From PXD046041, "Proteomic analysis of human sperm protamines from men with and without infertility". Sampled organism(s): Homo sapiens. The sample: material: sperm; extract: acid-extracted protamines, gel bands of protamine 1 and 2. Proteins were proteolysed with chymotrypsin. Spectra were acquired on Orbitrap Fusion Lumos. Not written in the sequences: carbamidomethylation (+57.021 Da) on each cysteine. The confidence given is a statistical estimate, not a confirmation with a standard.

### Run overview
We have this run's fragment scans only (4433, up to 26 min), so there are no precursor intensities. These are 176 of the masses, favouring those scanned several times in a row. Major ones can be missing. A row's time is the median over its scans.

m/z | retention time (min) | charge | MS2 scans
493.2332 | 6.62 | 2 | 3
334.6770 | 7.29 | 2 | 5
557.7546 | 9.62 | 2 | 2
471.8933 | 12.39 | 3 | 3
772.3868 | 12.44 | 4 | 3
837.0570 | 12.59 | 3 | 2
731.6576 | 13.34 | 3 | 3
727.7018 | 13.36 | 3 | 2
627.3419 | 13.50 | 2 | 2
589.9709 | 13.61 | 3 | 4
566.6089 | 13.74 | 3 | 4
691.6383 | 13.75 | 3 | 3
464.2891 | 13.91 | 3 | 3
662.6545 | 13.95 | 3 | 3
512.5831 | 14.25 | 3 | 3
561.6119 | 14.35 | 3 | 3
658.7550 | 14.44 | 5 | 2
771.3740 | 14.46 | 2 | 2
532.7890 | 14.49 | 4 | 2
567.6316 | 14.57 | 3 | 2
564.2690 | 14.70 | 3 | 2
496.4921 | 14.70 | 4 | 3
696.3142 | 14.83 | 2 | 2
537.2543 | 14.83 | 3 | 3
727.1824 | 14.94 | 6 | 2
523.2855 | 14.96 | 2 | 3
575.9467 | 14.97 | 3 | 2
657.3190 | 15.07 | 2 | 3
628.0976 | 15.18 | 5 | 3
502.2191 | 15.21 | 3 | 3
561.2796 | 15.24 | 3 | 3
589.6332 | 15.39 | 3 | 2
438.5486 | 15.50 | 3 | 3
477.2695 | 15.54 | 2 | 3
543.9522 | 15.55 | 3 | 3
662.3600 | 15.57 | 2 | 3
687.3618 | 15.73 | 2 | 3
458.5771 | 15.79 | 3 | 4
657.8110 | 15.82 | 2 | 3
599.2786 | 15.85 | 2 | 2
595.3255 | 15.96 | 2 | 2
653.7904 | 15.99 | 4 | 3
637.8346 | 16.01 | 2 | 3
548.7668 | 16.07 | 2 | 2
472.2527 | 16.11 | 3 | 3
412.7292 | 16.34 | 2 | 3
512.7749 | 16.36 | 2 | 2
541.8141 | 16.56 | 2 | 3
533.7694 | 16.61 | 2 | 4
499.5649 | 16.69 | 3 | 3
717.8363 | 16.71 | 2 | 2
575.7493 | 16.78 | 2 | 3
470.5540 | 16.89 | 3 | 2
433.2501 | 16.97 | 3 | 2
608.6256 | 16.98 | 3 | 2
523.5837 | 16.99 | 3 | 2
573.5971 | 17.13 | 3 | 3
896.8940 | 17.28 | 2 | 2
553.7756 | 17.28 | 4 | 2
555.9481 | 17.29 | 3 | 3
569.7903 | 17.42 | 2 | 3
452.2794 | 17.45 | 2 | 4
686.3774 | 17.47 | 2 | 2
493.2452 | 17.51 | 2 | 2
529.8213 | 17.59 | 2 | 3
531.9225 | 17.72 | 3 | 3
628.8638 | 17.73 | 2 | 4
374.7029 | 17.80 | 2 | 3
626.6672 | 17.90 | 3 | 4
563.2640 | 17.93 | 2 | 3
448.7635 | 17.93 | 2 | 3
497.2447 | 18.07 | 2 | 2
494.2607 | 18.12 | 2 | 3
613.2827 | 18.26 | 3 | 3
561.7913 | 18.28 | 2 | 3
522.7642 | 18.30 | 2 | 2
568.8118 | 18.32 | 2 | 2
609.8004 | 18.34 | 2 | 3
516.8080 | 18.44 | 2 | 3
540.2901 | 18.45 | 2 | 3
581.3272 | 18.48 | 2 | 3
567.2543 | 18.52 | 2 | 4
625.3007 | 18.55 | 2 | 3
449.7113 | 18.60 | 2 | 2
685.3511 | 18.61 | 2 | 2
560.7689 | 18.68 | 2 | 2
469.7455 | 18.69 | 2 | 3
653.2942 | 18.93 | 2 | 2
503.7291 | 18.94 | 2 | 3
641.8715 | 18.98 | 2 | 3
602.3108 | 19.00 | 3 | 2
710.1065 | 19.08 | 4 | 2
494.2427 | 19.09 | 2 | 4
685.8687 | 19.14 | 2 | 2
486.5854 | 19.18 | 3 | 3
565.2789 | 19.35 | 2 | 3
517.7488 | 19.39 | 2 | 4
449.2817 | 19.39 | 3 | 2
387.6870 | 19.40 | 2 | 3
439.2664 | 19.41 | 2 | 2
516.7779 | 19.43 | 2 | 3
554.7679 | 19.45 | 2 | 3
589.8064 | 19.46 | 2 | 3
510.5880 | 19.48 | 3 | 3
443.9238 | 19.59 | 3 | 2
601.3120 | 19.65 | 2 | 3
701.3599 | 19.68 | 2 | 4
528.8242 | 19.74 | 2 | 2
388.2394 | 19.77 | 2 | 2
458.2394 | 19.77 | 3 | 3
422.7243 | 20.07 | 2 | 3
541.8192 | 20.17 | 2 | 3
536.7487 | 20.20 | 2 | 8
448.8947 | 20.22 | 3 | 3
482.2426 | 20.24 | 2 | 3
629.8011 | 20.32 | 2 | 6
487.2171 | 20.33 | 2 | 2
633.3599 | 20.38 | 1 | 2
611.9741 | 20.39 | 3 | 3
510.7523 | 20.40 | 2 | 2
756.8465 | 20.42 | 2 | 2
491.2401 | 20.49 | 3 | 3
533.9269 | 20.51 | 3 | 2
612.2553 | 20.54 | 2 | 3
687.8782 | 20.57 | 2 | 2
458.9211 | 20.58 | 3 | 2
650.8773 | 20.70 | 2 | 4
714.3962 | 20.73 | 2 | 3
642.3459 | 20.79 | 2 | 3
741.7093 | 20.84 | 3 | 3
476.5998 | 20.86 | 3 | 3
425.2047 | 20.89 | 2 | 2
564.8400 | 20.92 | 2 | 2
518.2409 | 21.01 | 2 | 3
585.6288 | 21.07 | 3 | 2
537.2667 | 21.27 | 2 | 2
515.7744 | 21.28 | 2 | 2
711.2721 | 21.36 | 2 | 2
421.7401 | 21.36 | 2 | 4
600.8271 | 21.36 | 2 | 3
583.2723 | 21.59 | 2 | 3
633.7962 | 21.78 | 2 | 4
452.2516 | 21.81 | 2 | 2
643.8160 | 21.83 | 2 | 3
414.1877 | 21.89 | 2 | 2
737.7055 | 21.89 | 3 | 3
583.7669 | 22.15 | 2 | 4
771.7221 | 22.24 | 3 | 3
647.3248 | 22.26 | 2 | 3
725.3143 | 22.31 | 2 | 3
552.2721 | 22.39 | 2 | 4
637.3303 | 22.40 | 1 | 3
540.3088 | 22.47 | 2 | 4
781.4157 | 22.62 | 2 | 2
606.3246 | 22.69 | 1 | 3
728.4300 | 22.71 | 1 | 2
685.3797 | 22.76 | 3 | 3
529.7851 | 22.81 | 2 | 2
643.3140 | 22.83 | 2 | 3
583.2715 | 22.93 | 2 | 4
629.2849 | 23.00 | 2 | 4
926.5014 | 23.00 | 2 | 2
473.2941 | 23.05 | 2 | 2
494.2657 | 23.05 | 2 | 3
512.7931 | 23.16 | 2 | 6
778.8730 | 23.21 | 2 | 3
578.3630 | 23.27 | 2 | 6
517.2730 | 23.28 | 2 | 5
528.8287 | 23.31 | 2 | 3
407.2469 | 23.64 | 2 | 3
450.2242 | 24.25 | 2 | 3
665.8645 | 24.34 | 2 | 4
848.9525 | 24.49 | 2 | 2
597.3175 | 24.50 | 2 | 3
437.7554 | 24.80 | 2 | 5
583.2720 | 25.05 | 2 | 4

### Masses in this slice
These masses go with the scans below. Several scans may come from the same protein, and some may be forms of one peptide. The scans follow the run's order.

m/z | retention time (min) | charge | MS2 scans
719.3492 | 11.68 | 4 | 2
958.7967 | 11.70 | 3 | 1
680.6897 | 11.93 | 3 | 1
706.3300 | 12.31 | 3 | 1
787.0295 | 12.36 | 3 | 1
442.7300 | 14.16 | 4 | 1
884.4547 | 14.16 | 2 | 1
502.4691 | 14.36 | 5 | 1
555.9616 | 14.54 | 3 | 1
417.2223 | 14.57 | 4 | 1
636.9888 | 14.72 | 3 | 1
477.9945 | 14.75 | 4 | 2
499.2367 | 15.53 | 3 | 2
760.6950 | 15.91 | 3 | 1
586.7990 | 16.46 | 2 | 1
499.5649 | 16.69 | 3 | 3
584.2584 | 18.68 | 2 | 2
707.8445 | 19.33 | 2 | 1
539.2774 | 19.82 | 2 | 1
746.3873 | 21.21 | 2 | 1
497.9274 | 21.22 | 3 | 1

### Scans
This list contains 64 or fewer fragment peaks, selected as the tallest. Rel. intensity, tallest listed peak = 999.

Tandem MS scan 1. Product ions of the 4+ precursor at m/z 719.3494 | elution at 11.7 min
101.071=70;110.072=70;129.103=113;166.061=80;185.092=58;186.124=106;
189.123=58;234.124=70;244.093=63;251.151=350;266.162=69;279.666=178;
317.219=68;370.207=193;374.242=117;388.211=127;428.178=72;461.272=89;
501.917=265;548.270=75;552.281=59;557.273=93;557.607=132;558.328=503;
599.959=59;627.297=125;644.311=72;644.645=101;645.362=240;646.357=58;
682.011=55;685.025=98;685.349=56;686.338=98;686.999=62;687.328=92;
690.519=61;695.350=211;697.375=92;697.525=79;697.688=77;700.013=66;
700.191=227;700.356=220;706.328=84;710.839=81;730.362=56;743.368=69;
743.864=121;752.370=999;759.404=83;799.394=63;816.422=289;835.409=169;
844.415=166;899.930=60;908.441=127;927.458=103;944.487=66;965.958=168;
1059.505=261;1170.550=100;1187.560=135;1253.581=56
Ranked matches:
  IHHKGGQAHHGTQNPSQDQGNSPSGKGL | 99%
Source protein: Semenogelin-2 (SEMG2, Q02383)
Fragment annotation: 189.123 = y2, 317.219 = y3, 374.242 = y4, 461.272 = y5, 558.328 = y6, 279.666 = y6++, 645.362 = y7, 759.404 = y8, 816.422 = y9, 944.487 = y10, 1059.505 = y11, 1187.560 = y12, 686.338 = y14++, 706.328 = y21+++, 251.151 = b2, 388.211 = b3, 552.281 = b10++, 695.350 = b13++, 752.370 = b14++, 501.917 = b14+++, 844.415 = b16++, 908.441 = b17++, 965.958 = b18++, 644.311 = b18+++, 686.999 = b19+++, 799.394 = y9-NH3, 927.458 = y10-NH3, 1170.550 = y12-NH3, 743.368 = b14-H2O++, 743.864 = b14-NH3++, 835.409 = b16-H2O++, 899.930 = b17-NH3++, 185.092 = internal PS, 186.124 = internal KG, 244.093 = internal QD, 266.162 = internal HK, 370.207 = internal PSGK, 428.178 = internal PSQD, 101.071 = Q immonium, 110.072 = H immonium, 644.645 = b18+++ 13C, 687.328 = b19+++ 13C

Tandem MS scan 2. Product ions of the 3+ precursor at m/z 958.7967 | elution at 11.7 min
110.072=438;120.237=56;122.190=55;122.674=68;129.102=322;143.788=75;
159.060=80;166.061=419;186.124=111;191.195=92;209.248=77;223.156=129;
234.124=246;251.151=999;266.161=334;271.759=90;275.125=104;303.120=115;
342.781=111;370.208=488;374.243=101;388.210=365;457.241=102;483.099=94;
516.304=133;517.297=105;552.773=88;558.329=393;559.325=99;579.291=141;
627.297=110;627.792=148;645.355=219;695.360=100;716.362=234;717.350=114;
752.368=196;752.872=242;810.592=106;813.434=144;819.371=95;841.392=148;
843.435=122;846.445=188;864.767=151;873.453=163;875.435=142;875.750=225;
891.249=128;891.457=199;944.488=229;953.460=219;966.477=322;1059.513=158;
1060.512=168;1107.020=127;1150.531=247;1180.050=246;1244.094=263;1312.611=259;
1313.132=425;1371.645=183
Same neutral mass as scan 1, in a different charge state and at about the same time. Recurring here: scan 1's b3, b13++, b14++, y4, y6, y7, y10 and y11.
Ranked matches:
  IHHKGGQAHHGTQNPSQDQGNSPSGKGL | 90%
Source protein: Semenogelin-2 (SEMG2, Q02383)
Fragment annotation: 374.243 = y4, 558.329 = y6, 645.355 = y7, 944.488 = y10, 1059.513 = y11, 1371.645 = y14, 1180.050 = y24++, 1244.094 = y25++, 1312.611 = y26++, 251.151 = b2, 388.210 = b3, 516.304 = b4, 695.360 = b13++, 752.368 = b14++, 1107.020 = b21-NH3++, 1150.531 = b22-NH3++, 223.156 = a2, 370.208 = internal PSGK, 110.072 = H immonium, 752.872 = b14++ 13C, 1060.512 = y11 13C

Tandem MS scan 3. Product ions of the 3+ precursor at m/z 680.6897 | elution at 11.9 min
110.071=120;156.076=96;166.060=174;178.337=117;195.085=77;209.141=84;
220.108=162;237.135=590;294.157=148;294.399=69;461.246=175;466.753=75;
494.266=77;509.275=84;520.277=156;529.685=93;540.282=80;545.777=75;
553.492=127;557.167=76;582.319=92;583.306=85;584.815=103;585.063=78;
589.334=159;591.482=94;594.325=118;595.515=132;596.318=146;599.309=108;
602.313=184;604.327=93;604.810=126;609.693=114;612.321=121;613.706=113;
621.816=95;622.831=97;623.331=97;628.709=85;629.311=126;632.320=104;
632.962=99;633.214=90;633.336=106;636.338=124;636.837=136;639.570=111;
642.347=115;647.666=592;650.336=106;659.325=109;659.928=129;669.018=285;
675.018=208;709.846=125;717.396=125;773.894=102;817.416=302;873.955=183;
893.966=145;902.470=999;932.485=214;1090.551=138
Ranked matches:
  VHGLSKEQASASGAQKGRTQ | 99%
Source protein: Semenogelin-2 (SEMG2, Q02383)
Fragment annotation: 461.246 = y4, 589.334 = y5, 717.396 = y6, 932.485 = y9, 466.753 = y9++, 1090.551 = y11, 545.777 = y11++, 709.846 = y14++, 773.894 = y15++, 817.416 = y16++, 873.955 = y17++, 902.470 = y18++, 647.666 = y19+++, 237.135 = b2, 294.157 = b3, 494.266 = b5, 636.338 = y13-H2O++, 893.966 = y18-NH3++, 209.141 = a2, 675.018 = precursor-NH3+++, 195.085 = internal HG, 110.071 = H immonium, 636.837 = y13-H2O++ 13C

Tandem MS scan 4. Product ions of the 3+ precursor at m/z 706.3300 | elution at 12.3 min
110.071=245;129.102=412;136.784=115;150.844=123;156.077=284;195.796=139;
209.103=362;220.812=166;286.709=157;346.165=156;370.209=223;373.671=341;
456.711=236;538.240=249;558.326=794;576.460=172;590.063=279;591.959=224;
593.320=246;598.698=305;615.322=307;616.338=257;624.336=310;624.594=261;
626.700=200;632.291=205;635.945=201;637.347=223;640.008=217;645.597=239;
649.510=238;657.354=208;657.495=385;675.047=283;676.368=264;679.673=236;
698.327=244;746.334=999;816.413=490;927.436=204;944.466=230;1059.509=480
Relative to scan 2, the neutral mass is about 757.40 Da lighter. Recurring here: scan 2's y6 and y11. Shifted by that mass, divided by the ion's charge: scan 2's b14++ to 373.671 (b7++ here).
Ranked matches:
  AHHGTQNPSQDQGNSPSGKGL | 90%
Source protein: Semenogelin-2 (SEMG2, Q02383)
Fragment annotation: 558.326 = y6, 1059.509 = y11, 209.103 = b2, 346.165 = b3, 632.291 = b6, 746.334 = b7, 373.671 = b7++, 456.711 = b9-H2O++, 370.209 = internal PSGK, 110.071 = H immonium

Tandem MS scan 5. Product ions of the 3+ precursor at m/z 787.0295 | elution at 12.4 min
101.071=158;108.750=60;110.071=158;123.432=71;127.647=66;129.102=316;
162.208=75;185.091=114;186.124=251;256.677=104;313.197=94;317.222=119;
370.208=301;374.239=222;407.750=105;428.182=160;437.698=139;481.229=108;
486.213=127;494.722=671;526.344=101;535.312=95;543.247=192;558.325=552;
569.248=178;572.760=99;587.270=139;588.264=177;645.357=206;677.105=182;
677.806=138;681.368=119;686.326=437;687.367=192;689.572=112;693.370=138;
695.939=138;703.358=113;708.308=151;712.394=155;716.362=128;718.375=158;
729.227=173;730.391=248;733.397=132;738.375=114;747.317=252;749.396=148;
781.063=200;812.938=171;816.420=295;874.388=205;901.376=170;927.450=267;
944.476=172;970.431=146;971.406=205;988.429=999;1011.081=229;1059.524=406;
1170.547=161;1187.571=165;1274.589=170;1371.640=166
Compared with scan 4, the neutral mass is about 242.10 Da heavier. Recurring here: that scan's y6 and y11. Shifted by that mass, divided by the ion's charge: that scan's b3 to 588.264 (b6 here), b6 to 874.388 (b9 here), b7 to 988.429 (b10 here), b7++ to 494.722 (b10++ here).
Ranked matches:
  GGQAHHGTQNPSQDQGNSPSGKGL | 99%
Source protein: Semenogelin-2 (SEMG2, Q02383)
Fragment annotation: 317.222 = y3, 374.239 = y4, 558.325 = y6, 645.357 = y7, 816.420 = y9, 944.476 = y10, 1059.524 = y11, 1187.571 = y12, 1274.589 = y13, 1371.640 = y14, 686.326 = y14++, 588.264 = b6, 874.388 = b9, 437.698 = b9++, 988.429 = b10, 494.722 = b10++, 543.247 = b11++, 708.308 = b14++, 901.376 = b18++, 927.450 = y10-NH3, 1170.547 = y12-NH3, 677.806 = y14-NH3++, 970.431 = b10-H2O, 971.406 = b10-NH3, 486.213 = b10-NH3++, 185.091 = internal PS, 186.124 = internal GK, 370.208 = internal PSGK, 101.071 = Q immonium, 110.071 = H immonium

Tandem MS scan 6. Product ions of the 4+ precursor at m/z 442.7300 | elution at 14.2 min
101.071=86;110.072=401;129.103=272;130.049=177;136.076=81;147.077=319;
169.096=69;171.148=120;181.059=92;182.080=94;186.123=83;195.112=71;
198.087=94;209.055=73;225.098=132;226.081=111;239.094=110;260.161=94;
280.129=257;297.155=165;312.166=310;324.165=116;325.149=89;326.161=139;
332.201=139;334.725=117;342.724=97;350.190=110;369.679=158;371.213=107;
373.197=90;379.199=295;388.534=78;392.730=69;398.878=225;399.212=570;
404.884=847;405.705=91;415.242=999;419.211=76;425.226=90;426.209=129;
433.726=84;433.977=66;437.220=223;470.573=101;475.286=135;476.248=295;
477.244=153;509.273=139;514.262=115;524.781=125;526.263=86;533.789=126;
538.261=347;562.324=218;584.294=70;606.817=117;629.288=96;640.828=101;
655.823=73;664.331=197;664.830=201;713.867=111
Ranked matches:
  QNVVDVREEHSSKLQ | 99%
Source protein: Semenogelin-2 (SEMG2, Q02383)
Fragment annotation: 147.077 = y1, 260.161 = y2, 475.286 = y4, 562.324 = y5, 350.190 = y6++, 606.817 = y10++, 404.884 = y10+++, 664.331 = y11++, 713.867 = y12++, 476.248 = y12+++, 509.273 = y13+++, 130.049 = y1-NH3, 405.705 = y7-H2O++, 655.823 = y11-NH3++, 225.098 = b2-H2O, 226.081 = b2-NH3, 324.165 = b3-H2O, 325.149 = b3-NH3, 538.261 = b5-H2O, 526.263 = b9-H2O++, 101.071 = a1, 514.262 = internal VREE, 110.072 = H immonium, 664.830 = y11++ 13C

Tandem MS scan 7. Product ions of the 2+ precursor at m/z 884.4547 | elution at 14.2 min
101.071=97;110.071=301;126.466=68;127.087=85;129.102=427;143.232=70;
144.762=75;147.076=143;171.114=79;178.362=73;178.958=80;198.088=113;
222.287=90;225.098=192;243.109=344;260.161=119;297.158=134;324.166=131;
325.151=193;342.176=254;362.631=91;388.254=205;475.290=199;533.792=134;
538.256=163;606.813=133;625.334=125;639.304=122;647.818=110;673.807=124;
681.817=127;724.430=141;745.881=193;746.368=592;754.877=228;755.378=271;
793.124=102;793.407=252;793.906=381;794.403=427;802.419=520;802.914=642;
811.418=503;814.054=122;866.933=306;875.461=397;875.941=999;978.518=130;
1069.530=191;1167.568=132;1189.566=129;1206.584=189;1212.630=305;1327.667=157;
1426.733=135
The same neutral mass as scan 6, in a different charge state and at about the same time. The peaks in common include scan 6's y1, y2, y4 and y10++.
Ranked matches:
  QNVVDVREEHSSKLQ | 99%
Source protein: Semenogelin-2 (SEMG2, Q02383)
Fragment annotation: 147.076 = y1, 260.161 = y2, 388.254 = y3, 475.290 = y4, 1212.630 = y10, 606.813 = y10++, 1327.667 = y11, 1426.733 = y12, 243.109 = b2, 342.176 = b3, 1069.530 = b9, 1206.584 = b10, 754.877 = b13++, 811.418 = b14++, 225.098 = b2-H2O, 324.166 = b3-H2O, 325.151 = b3-NH3, 538.256 = b5-H2O, 794.403 = b7-NH3, 1189.566 = b10-NH3, 681.817 = b12-H2O++, 745.881 = b13-H2O++, 746.368 = b13-NH3++, 802.419 = b14-H2O++, 802.914 = b14-NH3++, 101.071 = a1, 875.461 = precursor-H2O++, 875.941 = precursor-NH3++, 110.071 = H immonium, 755.378 = b13++ 13C

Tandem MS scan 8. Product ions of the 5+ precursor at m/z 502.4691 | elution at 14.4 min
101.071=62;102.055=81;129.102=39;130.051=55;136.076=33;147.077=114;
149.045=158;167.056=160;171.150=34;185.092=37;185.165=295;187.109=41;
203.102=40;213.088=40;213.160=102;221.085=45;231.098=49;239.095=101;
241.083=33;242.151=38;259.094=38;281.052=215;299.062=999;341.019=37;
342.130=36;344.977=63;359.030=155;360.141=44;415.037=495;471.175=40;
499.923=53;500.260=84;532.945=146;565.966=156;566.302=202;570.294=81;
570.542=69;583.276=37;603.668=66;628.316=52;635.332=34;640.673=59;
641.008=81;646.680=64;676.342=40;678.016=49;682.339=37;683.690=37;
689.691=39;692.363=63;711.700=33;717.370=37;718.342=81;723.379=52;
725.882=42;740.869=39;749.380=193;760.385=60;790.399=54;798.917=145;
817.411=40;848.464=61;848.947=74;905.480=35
Ranked matches:
  VLQTEELVVNKQQRETKNSHQ | 99%
Source protein: Semenogelin-2 (SEMG2, Q02383)
Fragment annotation: 147.077 = y1, 500.260 = y8++, 628.316 = y10++, 692.363 = y11++, 749.380 = y12++, 499.923 = y12+++, 798.917 = y13++, 532.945 = y13+++, 848.464 = y14++, 565.966 = y14+++, 603.668 = y15+++, 646.680 = y16+++, 689.691 = y17+++, 723.379 = y18+++, 213.160 = b2, 130.051 = y1-NH3, 740.869 = y12-NH3++, 790.399 = y13-NH3++, 682.339 = b6-H2O, 185.165 = a2, 342.130 = internal TEE-H2O, 360.141 = internal TEE, 101.071 = Q immonium, 102.055 = E immonium, 566.302 = y14+++ 13C

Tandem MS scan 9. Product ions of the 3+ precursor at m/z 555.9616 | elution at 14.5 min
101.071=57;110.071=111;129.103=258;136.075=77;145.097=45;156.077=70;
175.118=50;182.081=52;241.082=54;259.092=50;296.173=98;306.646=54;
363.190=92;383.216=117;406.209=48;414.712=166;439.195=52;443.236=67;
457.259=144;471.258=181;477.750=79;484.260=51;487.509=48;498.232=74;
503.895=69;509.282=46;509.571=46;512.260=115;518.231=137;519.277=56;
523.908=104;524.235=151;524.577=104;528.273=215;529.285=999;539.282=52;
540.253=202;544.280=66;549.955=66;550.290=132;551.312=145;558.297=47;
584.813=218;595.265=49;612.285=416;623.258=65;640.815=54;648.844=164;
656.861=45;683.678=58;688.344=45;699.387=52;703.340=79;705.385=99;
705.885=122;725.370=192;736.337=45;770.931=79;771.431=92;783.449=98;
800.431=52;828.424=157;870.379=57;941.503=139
Ranked matches:
  KRTSPEELLNDHAR | 99%
Source protein: Sperm protein associated with the nucleus on the X chromosome B1 (SPANXB1, Q9NS25) (or a close relative)
Fragment annotation: 175.118 = y1, 383.216 = y3, 498.232 = y4, 612.285 = y5, 306.646 = y5++, 725.370 = y6, 363.190 = y6++, 484.260 = y8++, 640.815 = y11++, 699.387 = b6, 828.424 = b7, 414.712 = b7++, 941.503 = b8, 471.258 = b8++, 584.813 = b10++, 595.265 = y5-NH3, 540.253 = y9-NH3++, 519.277 = b9-NH3++, 800.431 = a7, 549.955 = precursor-H2O+++, 550.290 = precursor-NH3+++, 110.071 = H immonium

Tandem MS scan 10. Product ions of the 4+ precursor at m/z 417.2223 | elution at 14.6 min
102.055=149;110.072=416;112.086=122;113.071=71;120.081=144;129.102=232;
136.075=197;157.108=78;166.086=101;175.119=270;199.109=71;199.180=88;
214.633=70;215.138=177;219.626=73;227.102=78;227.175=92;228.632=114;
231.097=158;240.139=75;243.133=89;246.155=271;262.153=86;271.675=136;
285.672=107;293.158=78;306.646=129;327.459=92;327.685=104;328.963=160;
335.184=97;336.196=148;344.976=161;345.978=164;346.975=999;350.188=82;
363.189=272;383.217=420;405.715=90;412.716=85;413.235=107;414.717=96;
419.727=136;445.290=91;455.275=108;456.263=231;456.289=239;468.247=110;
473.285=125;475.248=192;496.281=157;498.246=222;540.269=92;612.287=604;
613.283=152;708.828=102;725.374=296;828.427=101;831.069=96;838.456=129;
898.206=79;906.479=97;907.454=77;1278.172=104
The same neutral mass as scan 9, in a different charge state and at about the same time. Shared peaks include scan 9's b7, b7++, y1, y3, y5, y5++, y6 and y6++.
Ranked matches:
  KRTSPEELLNDHAR | 99%
Source protein: Sperm protein associated with the nucleus on the X chromosome B1 (SPANXB1, Q9NS25) (or a close relative)
Fragment annotation: 175.119 = y1, 246.155 = y2, 383.217 = y3, 498.246 = y4, 612.287 = y5, 306.646 = y5++, 725.374 = y6, 363.189 = y6++, 838.456 = y7, 419.727 = y7++, 473.285 = b4, 285.672 = b5++, 350.188 = b6++, 828.427 = b7, 414.717 = b7++, 157.108 = y1-H2O, 475.248 = y8-H2O++, 540.269 = y9-NH3++, 455.275 = b4-H2O, 456.263 = b4-NH3, 228.632 = b4-NH3++, 405.715 = b7-H2O++, 445.290 = a4, 412.716 = precursor-H2O++++, 199.109 = internal PE-CO, 199.180 = internal LL-CO, 215.138 = internal EL-CO, 227.102 = internal PE, 227.175 = internal LL, 243.133 = internal EL, 102.055 = E immonium, 110.072 = H immonium, 112.086 = R-NH3 immonium

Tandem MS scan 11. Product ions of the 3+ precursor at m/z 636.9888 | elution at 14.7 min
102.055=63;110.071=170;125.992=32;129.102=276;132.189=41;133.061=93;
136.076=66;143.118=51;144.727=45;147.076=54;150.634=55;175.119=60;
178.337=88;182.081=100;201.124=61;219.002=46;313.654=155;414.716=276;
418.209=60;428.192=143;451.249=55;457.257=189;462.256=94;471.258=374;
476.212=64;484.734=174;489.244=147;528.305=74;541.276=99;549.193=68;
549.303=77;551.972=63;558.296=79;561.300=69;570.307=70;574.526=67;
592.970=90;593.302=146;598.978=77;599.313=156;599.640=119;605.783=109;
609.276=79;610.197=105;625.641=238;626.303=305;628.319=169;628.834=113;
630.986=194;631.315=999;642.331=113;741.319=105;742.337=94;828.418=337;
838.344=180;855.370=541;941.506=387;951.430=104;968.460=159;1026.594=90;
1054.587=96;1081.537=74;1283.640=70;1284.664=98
Compared with scan 9, this peptide measures about 243.08 Da heavier. Recurring here: that scan's b7, b7++, b8 and b8++. Shifted by that mass, divided by the ion's charge: scan 9's y1 to 418.209 (y3 here), y3 to 626.303 (y5 here), y4 to 741.319 (y6 here), y5 to 855.370 (y7 here), y5++ to 428.192 (y7++ here).
Ranked matches:
  KRTSPEELLNDHAREN | 99%
Source protein: Sperm protein associated with the nucleus on the X chromosome B1 (SPANXB1, Q9NS25) (or a close relative)
Fragment annotation: 133.061 = y1, 418.209 = y3, 489.244 = y4, 626.303 = y5, 313.654 = y5++, 741.319 = y6, 855.370 = y7, 428.192 = y7++, 968.460 = y8, 484.734 = y8++, 1081.537 = y9, 541.276 = y9++, 605.783 = y10++, 828.418 = b7, 414.716 = b7++, 941.506 = b8, 471.258 = b8++, 1054.587 = b9, 1283.640 = b11, 642.331 = b11++, 609.276 = y5-NH3, 838.344 = y7-NH3, 951.430 = y8-NH3, 476.212 = y8-NH3++, 462.256 = b8-H2O++, 1026.594 = a9, 630.986 = precursor-H2O+++, 631.315 = precursor-NH3+++, 102.055 = E immonium, 110.071 = H immonium

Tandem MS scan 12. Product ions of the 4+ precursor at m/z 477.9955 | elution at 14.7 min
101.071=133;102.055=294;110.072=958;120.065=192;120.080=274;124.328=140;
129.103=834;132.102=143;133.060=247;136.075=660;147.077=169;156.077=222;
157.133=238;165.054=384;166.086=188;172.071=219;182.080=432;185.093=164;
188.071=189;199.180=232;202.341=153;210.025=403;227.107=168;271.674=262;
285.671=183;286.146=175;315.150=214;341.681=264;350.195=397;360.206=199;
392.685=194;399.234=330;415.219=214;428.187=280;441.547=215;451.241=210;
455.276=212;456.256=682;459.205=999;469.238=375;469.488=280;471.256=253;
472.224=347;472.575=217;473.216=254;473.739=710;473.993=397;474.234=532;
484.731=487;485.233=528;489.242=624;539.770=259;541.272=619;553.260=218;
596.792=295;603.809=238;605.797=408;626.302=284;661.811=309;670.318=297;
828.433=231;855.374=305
Same neutral mass as scan 11, at another charge and at about the same time. Recurring here: that scan's y1, y4, y5, y7, y7++, y8++, y9++ and y10++.
Ranked matches:
  KRTSPEELLNDHAREN | 99%
Source protein: Sperm protein associated with the nucleus on the X chromosome B1 (SPANXB1, Q9NS25) (or a close relative)
Fragment annotation: 133.060 = y1, 489.242 = y4, 626.302 = y5, 855.374 = y7, 428.187 = y7++, 484.731 = y8++, 541.272 = y9++, 605.797 = y10++, 670.318 = y11++, 285.671 = b5++, 350.195 = b6++, 828.433 = b7, 471.256 = b8++, 472.224 = y4-NH3, 596.792 = y10-H2O++, 661.811 = y11-NH3++, 455.276 = b4-H2O, 456.256 = b4-NH3, 341.681 = b6-NH3++, 473.739 = precursor-NH3++++, 185.093 = internal SP, 102.055 = E immonium, 110.072 = H immonium, 473.993 = precursor-NH3++++ 13C, 485.233 = y8++ 13C

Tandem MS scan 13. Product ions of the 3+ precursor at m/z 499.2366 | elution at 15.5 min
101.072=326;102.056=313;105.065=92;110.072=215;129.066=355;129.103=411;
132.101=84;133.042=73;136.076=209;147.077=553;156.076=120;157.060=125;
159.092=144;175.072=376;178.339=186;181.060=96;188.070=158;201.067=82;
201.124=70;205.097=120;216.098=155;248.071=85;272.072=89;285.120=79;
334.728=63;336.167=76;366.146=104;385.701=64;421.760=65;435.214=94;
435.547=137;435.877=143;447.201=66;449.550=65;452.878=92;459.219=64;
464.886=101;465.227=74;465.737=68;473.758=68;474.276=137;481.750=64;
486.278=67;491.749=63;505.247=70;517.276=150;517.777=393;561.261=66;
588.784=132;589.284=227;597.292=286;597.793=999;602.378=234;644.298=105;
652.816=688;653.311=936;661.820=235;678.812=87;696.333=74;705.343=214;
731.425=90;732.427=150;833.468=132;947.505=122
Ranked matches:
  SSQCSNTEKRLW | 99%
Source protein: Semenogelin-2 (SEMG2, Q02383)
Fragment annotation: 205.097 = y1, 474.276 = y3, 602.378 = y4, 731.425 = y5, 473.758 = y7++, 517.276 = y8++, 597.292 = y9++, 175.072 = b2, 588.784 = y9-NH3++, 652.816 = y10-NH3++, 696.333 = y11-NH3++, 157.060 = b2-H2O, 285.120 = b3-H2O, 147.077 = a2, 101.072 = Q immonium, 102.056 = E immonium, 133.042 = C(cam) immonium, 159.092 = W immonium, 653.311 = y10-NH3++ 13C

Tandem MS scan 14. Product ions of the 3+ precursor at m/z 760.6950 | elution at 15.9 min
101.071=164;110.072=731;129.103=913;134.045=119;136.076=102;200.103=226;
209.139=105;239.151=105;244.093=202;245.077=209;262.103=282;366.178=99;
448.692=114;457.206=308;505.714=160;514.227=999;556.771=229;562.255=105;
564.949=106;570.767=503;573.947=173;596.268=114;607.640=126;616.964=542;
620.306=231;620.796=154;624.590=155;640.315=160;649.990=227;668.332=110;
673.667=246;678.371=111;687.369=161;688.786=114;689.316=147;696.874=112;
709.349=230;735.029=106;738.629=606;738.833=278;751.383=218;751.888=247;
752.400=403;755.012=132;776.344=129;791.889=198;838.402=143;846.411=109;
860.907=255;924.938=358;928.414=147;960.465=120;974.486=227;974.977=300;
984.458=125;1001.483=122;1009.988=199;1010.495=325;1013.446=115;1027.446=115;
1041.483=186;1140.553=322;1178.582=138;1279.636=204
Ranked matches:
  KQESSESHNIVITEHEVAQD | 99%
Source protein: Semenogelin-2 (SEMG2, Q02383)
Fragment annotation: 134.045 = y1, 262.103 = y2, 1041.483 = y9, 1140.553 = y10, 860.907 = y15++, 689.316 = b6, 776.344 = b7, 457.206 = b8++, 1027.446 = b9, 514.227 = b9++, 570.767 = b10++, 620.306 = b11++, 791.889 = b14++, 924.938 = b16++, 974.486 = b17++, 1009.988 = b18++, 244.093 = y2-H2O, 245.077 = y2-NH3, 239.151 = b2-H2O, 448.692 = b8-NH3++, 505.714 = b9-NH3++, 562.255 = b10-NH3++, 668.332 = b12-NH3++, 1001.483 = b18-NH3++, 755.012 = precursor-NH3+++, 200.103 = internal AQ, 366.178 = internal HEV, 101.071 = Q immonium, 110.072 = H immonium, 1010.495 = b18++ 13C

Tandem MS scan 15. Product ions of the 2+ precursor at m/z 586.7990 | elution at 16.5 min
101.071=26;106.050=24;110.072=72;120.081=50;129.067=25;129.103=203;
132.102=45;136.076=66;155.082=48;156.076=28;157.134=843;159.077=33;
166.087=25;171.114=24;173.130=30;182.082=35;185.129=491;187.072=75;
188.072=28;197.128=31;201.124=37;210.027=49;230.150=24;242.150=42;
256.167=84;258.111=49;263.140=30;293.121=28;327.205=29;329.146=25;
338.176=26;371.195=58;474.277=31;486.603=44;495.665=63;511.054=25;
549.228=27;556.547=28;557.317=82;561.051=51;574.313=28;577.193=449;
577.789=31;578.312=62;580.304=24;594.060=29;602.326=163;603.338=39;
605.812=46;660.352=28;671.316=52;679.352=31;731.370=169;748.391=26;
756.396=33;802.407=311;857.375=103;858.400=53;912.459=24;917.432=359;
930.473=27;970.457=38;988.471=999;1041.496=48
Ranked matches:
  AIADAEQRGEL | 99%
Source protein: Keratin, type II cytoskeletal 5 (KRT5, P13647) (or a close relative), a common contaminant
Fragment annotation: 132.102 = y1, 602.326 = y5, 731.370 = y6, 802.407 = y7, 917.432 = y8, 988.471 = y9, 185.129 = b2, 256.167 = b3, 371.195 = b4, 912.459 = b9, 1041.496 = b10, 970.457 = y9-H2O, 157.134 = a2, 577.789 = precursor-H2O++, 159.077 = internal AD-CO, 187.072 = internal AD, 258.111 = internal EQ, 329.146 = internal AEQ, 101.071 = Q immonium

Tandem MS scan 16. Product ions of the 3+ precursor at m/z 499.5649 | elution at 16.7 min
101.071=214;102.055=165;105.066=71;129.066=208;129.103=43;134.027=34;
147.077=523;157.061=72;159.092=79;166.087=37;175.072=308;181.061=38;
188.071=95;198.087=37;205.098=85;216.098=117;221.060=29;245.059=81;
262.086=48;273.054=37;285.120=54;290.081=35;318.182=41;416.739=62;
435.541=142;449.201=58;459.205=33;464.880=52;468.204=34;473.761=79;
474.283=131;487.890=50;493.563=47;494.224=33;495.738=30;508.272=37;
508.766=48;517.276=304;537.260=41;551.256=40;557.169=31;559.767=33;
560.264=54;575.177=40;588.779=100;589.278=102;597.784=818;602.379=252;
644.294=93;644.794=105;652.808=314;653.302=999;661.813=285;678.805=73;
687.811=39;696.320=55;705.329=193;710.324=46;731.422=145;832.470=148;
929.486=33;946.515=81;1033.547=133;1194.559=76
Relative to scan 13, the neutral mass is about 0.98 Da heavier. Shared peaks include scan 13's b2, y1, y3, y4, y5, y7++ and y8++.
Ranked matches:
  SSQ[+0.9840]CSNTEKRLW | 80%
  SSQCSN[+0.9840]TEKRLW | 5%
  none of these | 15%
The fragments leave the site open.
Source protein: Semenogelin-2 (SEMG2, Q02383)
Fragment annotation for the first candidate: 205.098 = y1, 318.182 = y2, 474.283 = y3, 602.379 = y4, 731.422 = y5, 832.470 = y6, 416.739 = y6++, 946.515 = y7, 473.761 = y7++, 1033.547 = y8, 517.276 = y8++, 661.813 = y10++, 705.329 = y11++, 175.072 = b2, 929.486 = y7-NH3, 508.272 = y8-H2O++, 508.766 = y8-NH3++, 588.779 = y9-NH3++, 652.808 = y10-H2O++, 653.302 = y10-NH3++, 696.320 = y11-H2O++, 157.061 = b2-H2O, 147.077 = a2, 493.563 = precursor-H2O+++, 198.087 = internal NT-H2O, 216.098 = internal NT, 262.086 = internal Q[+0.9840]C-CO, 290.081 = internal Q[+0.9840]C, 102.055 = E immonium, 159.092 = W immonium, 589.278 = y9-NH3++ 13C

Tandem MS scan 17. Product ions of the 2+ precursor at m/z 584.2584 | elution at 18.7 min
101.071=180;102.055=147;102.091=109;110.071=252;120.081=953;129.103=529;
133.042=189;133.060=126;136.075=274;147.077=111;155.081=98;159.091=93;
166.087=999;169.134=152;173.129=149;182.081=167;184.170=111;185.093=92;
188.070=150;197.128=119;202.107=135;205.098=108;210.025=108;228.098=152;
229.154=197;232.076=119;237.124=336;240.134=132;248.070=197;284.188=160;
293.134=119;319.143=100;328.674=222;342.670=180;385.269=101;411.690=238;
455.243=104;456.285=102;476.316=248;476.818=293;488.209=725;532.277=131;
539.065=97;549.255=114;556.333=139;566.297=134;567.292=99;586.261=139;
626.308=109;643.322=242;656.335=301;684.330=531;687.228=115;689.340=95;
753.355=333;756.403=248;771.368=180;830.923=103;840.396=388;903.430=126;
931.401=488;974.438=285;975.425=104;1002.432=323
Ranked matches:
  SREDPVSCAF | 99%
Source protein: Caspase-14 (CASP14, P31944), a common contaminant
Fragment annotation: 166.087 = y1, 237.124 = y2, 488.209 = b4, 293.134 = b5++, 684.330 = b6, 342.670 = b6++, 771.368 = b7, 931.401 = b8, 1002.432 = b9, 753.355 = b7-H2O, 656.335 = a6, 974.438 = a9, 102.055 = E immonium, 120.081 = F immonium, 133.042 = C(cam) immonium

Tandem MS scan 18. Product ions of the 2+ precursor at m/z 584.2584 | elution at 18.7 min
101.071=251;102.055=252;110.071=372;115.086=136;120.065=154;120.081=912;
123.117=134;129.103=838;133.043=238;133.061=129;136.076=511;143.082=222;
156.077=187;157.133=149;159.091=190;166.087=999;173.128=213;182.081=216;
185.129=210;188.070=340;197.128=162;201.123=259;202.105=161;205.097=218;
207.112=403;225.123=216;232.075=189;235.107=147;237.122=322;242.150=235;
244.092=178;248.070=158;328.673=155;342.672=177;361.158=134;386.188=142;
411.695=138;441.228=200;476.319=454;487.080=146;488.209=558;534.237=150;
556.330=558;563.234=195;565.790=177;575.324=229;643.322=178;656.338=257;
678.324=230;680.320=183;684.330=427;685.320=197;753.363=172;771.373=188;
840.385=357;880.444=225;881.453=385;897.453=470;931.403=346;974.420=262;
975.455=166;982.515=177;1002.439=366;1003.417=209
The same precursor as scan 17 and at about the same time. Shared peaks include that scan's b4, b6, b6++, b7, b8, b9, y1 and y2.
Ranked matches:
  SREDPVSCAF | 99%
Source protein: Caspase-14 (CASP14, P31944), a common contaminant
Fragment annotation: 166.087 = y1, 237.122 = y2, 680.320 = y6, 488.209 = b4, 684.330 = b6, 342.672 = b6++, 771.373 = b7, 386.188 = b7++, 931.403 = b8, 1002.439 = b9, 753.363 = b7-H2O, 656.338 = a6, 102.055 = E immonium, 120.081 = F immonium, 133.043 = C(cam) immonium

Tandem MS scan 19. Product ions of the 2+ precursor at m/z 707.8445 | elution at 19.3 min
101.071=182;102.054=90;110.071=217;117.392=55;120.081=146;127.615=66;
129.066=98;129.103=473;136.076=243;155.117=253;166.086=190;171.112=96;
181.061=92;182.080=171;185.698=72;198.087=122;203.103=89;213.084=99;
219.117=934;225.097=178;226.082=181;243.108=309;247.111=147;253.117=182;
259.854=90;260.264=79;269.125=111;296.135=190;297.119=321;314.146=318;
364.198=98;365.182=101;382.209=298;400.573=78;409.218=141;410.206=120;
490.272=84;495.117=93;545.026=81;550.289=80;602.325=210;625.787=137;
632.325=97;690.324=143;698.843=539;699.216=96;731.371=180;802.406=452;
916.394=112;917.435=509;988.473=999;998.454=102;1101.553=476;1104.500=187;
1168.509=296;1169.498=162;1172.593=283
Against scan 15, this peptide measures about 242.09 Da heavier. Recurring here: that scan's y5, y6, y7, y8 and y9.
Ranked matches:
  QNAIADAEQRGEL | 90%
Source protein: Keratin, type II cytoskeletal 5 (KRT5, P13647) (or a close relative), a common contaminant
Fragment annotation: 602.325 = y5, 731.371 = y6, 802.406 = y7, 917.435 = y8, 988.473 = y9, 1101.553 = y10, 1172.593 = y11, 243.108 = b2, 314.146 = b3, 225.097 = b2-H2O, 226.082 = b2-NH3, 296.135 = b3-H2O, 297.119 = b3-NH3, 409.218 = b4-H2O, 410.206 = b4-NH3, 101.071 = a1, 698.843 = precursor-H2O++, 102.054 = E immonium

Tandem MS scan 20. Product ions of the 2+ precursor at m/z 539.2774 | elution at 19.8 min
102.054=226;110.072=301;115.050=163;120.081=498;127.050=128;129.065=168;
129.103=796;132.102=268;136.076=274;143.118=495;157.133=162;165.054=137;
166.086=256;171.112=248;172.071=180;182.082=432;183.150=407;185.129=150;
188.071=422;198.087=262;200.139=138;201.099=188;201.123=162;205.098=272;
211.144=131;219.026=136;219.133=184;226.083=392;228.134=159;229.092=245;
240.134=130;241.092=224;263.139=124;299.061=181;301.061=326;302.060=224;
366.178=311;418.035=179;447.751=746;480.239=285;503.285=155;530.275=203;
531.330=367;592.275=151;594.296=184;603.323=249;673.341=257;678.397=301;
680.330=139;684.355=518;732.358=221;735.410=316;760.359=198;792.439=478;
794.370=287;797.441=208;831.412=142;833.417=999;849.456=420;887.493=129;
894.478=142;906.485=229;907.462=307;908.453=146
Ranked matches:
  GGGGGGGFGRVSL | 99%
Source protein: Keratin, type II cytoskeletal 5 (KRT5, P13647) (or a close relative), a common contaminant
Fragment annotation: 132.102 = y1, 219.133 = y2, 531.330 = y5, 678.397 = y6, 735.410 = y7, 792.439 = y8, 849.456 = y9, 906.485 = y10, 115.050 = b2, 172.071 = b3, 229.092 = b4, 760.359 = b10, 201.123 = y2-H2O, 201.099 = a4, 732.358 = a10, 530.275 = precursor-H2O++, 120.081 = F immonium

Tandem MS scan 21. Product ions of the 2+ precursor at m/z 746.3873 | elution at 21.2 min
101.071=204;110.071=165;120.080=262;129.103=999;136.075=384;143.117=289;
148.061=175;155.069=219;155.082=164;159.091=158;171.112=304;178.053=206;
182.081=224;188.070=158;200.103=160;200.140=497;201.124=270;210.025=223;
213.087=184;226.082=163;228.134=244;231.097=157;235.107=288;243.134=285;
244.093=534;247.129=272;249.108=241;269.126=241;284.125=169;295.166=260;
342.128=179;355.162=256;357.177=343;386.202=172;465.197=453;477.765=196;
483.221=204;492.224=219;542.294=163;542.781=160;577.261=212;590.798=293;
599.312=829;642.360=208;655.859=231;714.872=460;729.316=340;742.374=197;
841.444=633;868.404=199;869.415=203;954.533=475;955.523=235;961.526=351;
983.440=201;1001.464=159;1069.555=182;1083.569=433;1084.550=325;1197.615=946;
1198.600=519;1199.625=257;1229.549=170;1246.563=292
Ranked matches:
  KGKSPDEVLENIY | 99%
Source protein: Tubulin polymerization-promoting protein family member 2 (TPPP2, P59282)
Fragment annotation: 182.081 = y1, 295.166 = y2, 742.374 = b7, 841.444 = b8, 954.533 = b9, 477.765 = b9++, 1083.569 = b10, 542.294 = b10++, 1197.615 = b11, 599.312 = b11++, 655.859 = b12++, 590.798 = b11-NH3++, 342.128 = internal PDE, 357.177 = internal LEN, 136.075 = Y immonium

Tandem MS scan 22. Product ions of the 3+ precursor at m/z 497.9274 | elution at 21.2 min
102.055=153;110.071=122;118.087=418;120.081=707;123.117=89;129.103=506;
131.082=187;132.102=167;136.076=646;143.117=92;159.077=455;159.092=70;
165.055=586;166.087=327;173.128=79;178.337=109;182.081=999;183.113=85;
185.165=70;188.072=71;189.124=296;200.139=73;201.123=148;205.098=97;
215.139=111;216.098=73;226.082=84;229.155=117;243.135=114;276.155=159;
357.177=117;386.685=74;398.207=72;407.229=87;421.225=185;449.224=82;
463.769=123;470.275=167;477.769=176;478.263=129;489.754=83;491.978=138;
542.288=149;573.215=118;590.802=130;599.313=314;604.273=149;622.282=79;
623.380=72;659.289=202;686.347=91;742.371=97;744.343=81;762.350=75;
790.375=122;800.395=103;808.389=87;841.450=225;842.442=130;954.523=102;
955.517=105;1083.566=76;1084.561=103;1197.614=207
The same neutral mass as scan 21, in a different charge state and at about the same time. Recurring here: scan 21's b8, b9, b9++, b10, b10++, b11, b11++ and y1.
Ranked matches:
  KGKSPDEVLENIY | 99%
Source protein: Tubulin polymerization-promoting protein family member 2 (TPPP2, P59282)
Fragment annotation: 182.081 = y1, 742.371 = b7, 841.450 = b8, 421.225 = b8++, 954.523 = b9, 477.769 = b9++, 1083.566 = b10, 542.288 = b10++, 1197.614 = b11, 599.313 = b11++, 590.802 = b11-NH3++, 357.177 = internal LEN, 102.055 = E immonium, 136.076 = Y immonium, 1084.561 = b10 13C

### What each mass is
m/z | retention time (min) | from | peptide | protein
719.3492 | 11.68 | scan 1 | IHHKGGQAHHGTQNPSQDQGNSPSGKGL | SEMG2
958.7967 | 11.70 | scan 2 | IHHKGGQAHHGTQNPSQDQGNSPSGKGL | SEMG2
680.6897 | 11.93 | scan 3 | VHGLSKEQASASGAQKGRTQ | SEMG2
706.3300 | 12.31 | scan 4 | AHHGTQNPSQDQGNSPSGKGL | SEMG2
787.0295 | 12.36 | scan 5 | GGQAHHGTQNPSQDQGNSPSGKGL | SEMG2
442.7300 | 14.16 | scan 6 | QNVVDVREEHSSKLQ | SEMG2
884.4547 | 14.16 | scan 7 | QNVVDVREEHSSKLQ | SEMG2
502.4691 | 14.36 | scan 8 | VLQTEELVVNKQQRETKNSHQ | SEMG2
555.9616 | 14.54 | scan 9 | KRTSPEELLNDHAR | SPANXB1 (or a close relative)
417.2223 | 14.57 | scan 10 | KRTSPEELLNDHAR | SPANXB1 (or a close relative)
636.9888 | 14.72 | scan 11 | KRTSPEELLNDHAREN | SPANXB1 (or a close relative)
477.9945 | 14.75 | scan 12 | KRTSPEELLNDHAREN | SPANXB1 (or a close relative)
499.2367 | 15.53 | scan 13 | SSQCSNTEKRLW | SEMG2
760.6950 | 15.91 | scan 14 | KQESSESHNIVITEHEVAQD | SEMG2
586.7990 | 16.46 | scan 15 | AIADAEQRGEL | KRT5 (or a close relative), a contaminant
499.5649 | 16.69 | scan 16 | SSQ[+0.9840]CSNTEKRLW (site uncertain) | SEMG2
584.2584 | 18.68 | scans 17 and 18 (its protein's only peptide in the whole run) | SREDPVSCAF | CASP14, a contaminant (rests on one peptide)
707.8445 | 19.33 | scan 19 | QNAIADAEQRGEL | KRT5 (or a close relative), a contaminant
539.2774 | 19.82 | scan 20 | GGGGGGGFGRVSL | KRT5 (or a close relative), a contaminant
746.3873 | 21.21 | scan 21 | KGKSPDEVLENIY | TPPP2
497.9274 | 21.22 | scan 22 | KGKSPDEVLENIY | TPPP2

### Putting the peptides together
- Scans 1, 2, 3, 4, 5, 6, 7, 8, 13, 14 and 16: 8 peptides of Semenogelin-2 (SEMG2, Q02383). These scans cover residues 128-187, 195-215, 221-235 and 547-566 of its 582 residues.
- Scans 9, 10, 11 and 12: 2 peptides of Sperm protein associated with the nucleus on the X chromosome B1 (SPANXB1, Q9NS25). These scans cover residues 66-81 of its 103 residues. Each could also come from a close relative.
- Scans 15, 19 and 20: 3 peptides of Keratin, type II cytoskeletal 5 (KRT5, P13647), a common contaminant. These scans cover residues 39-51 and 411-423 of its 590 residues. 1 of the peptides could also come from a close relative.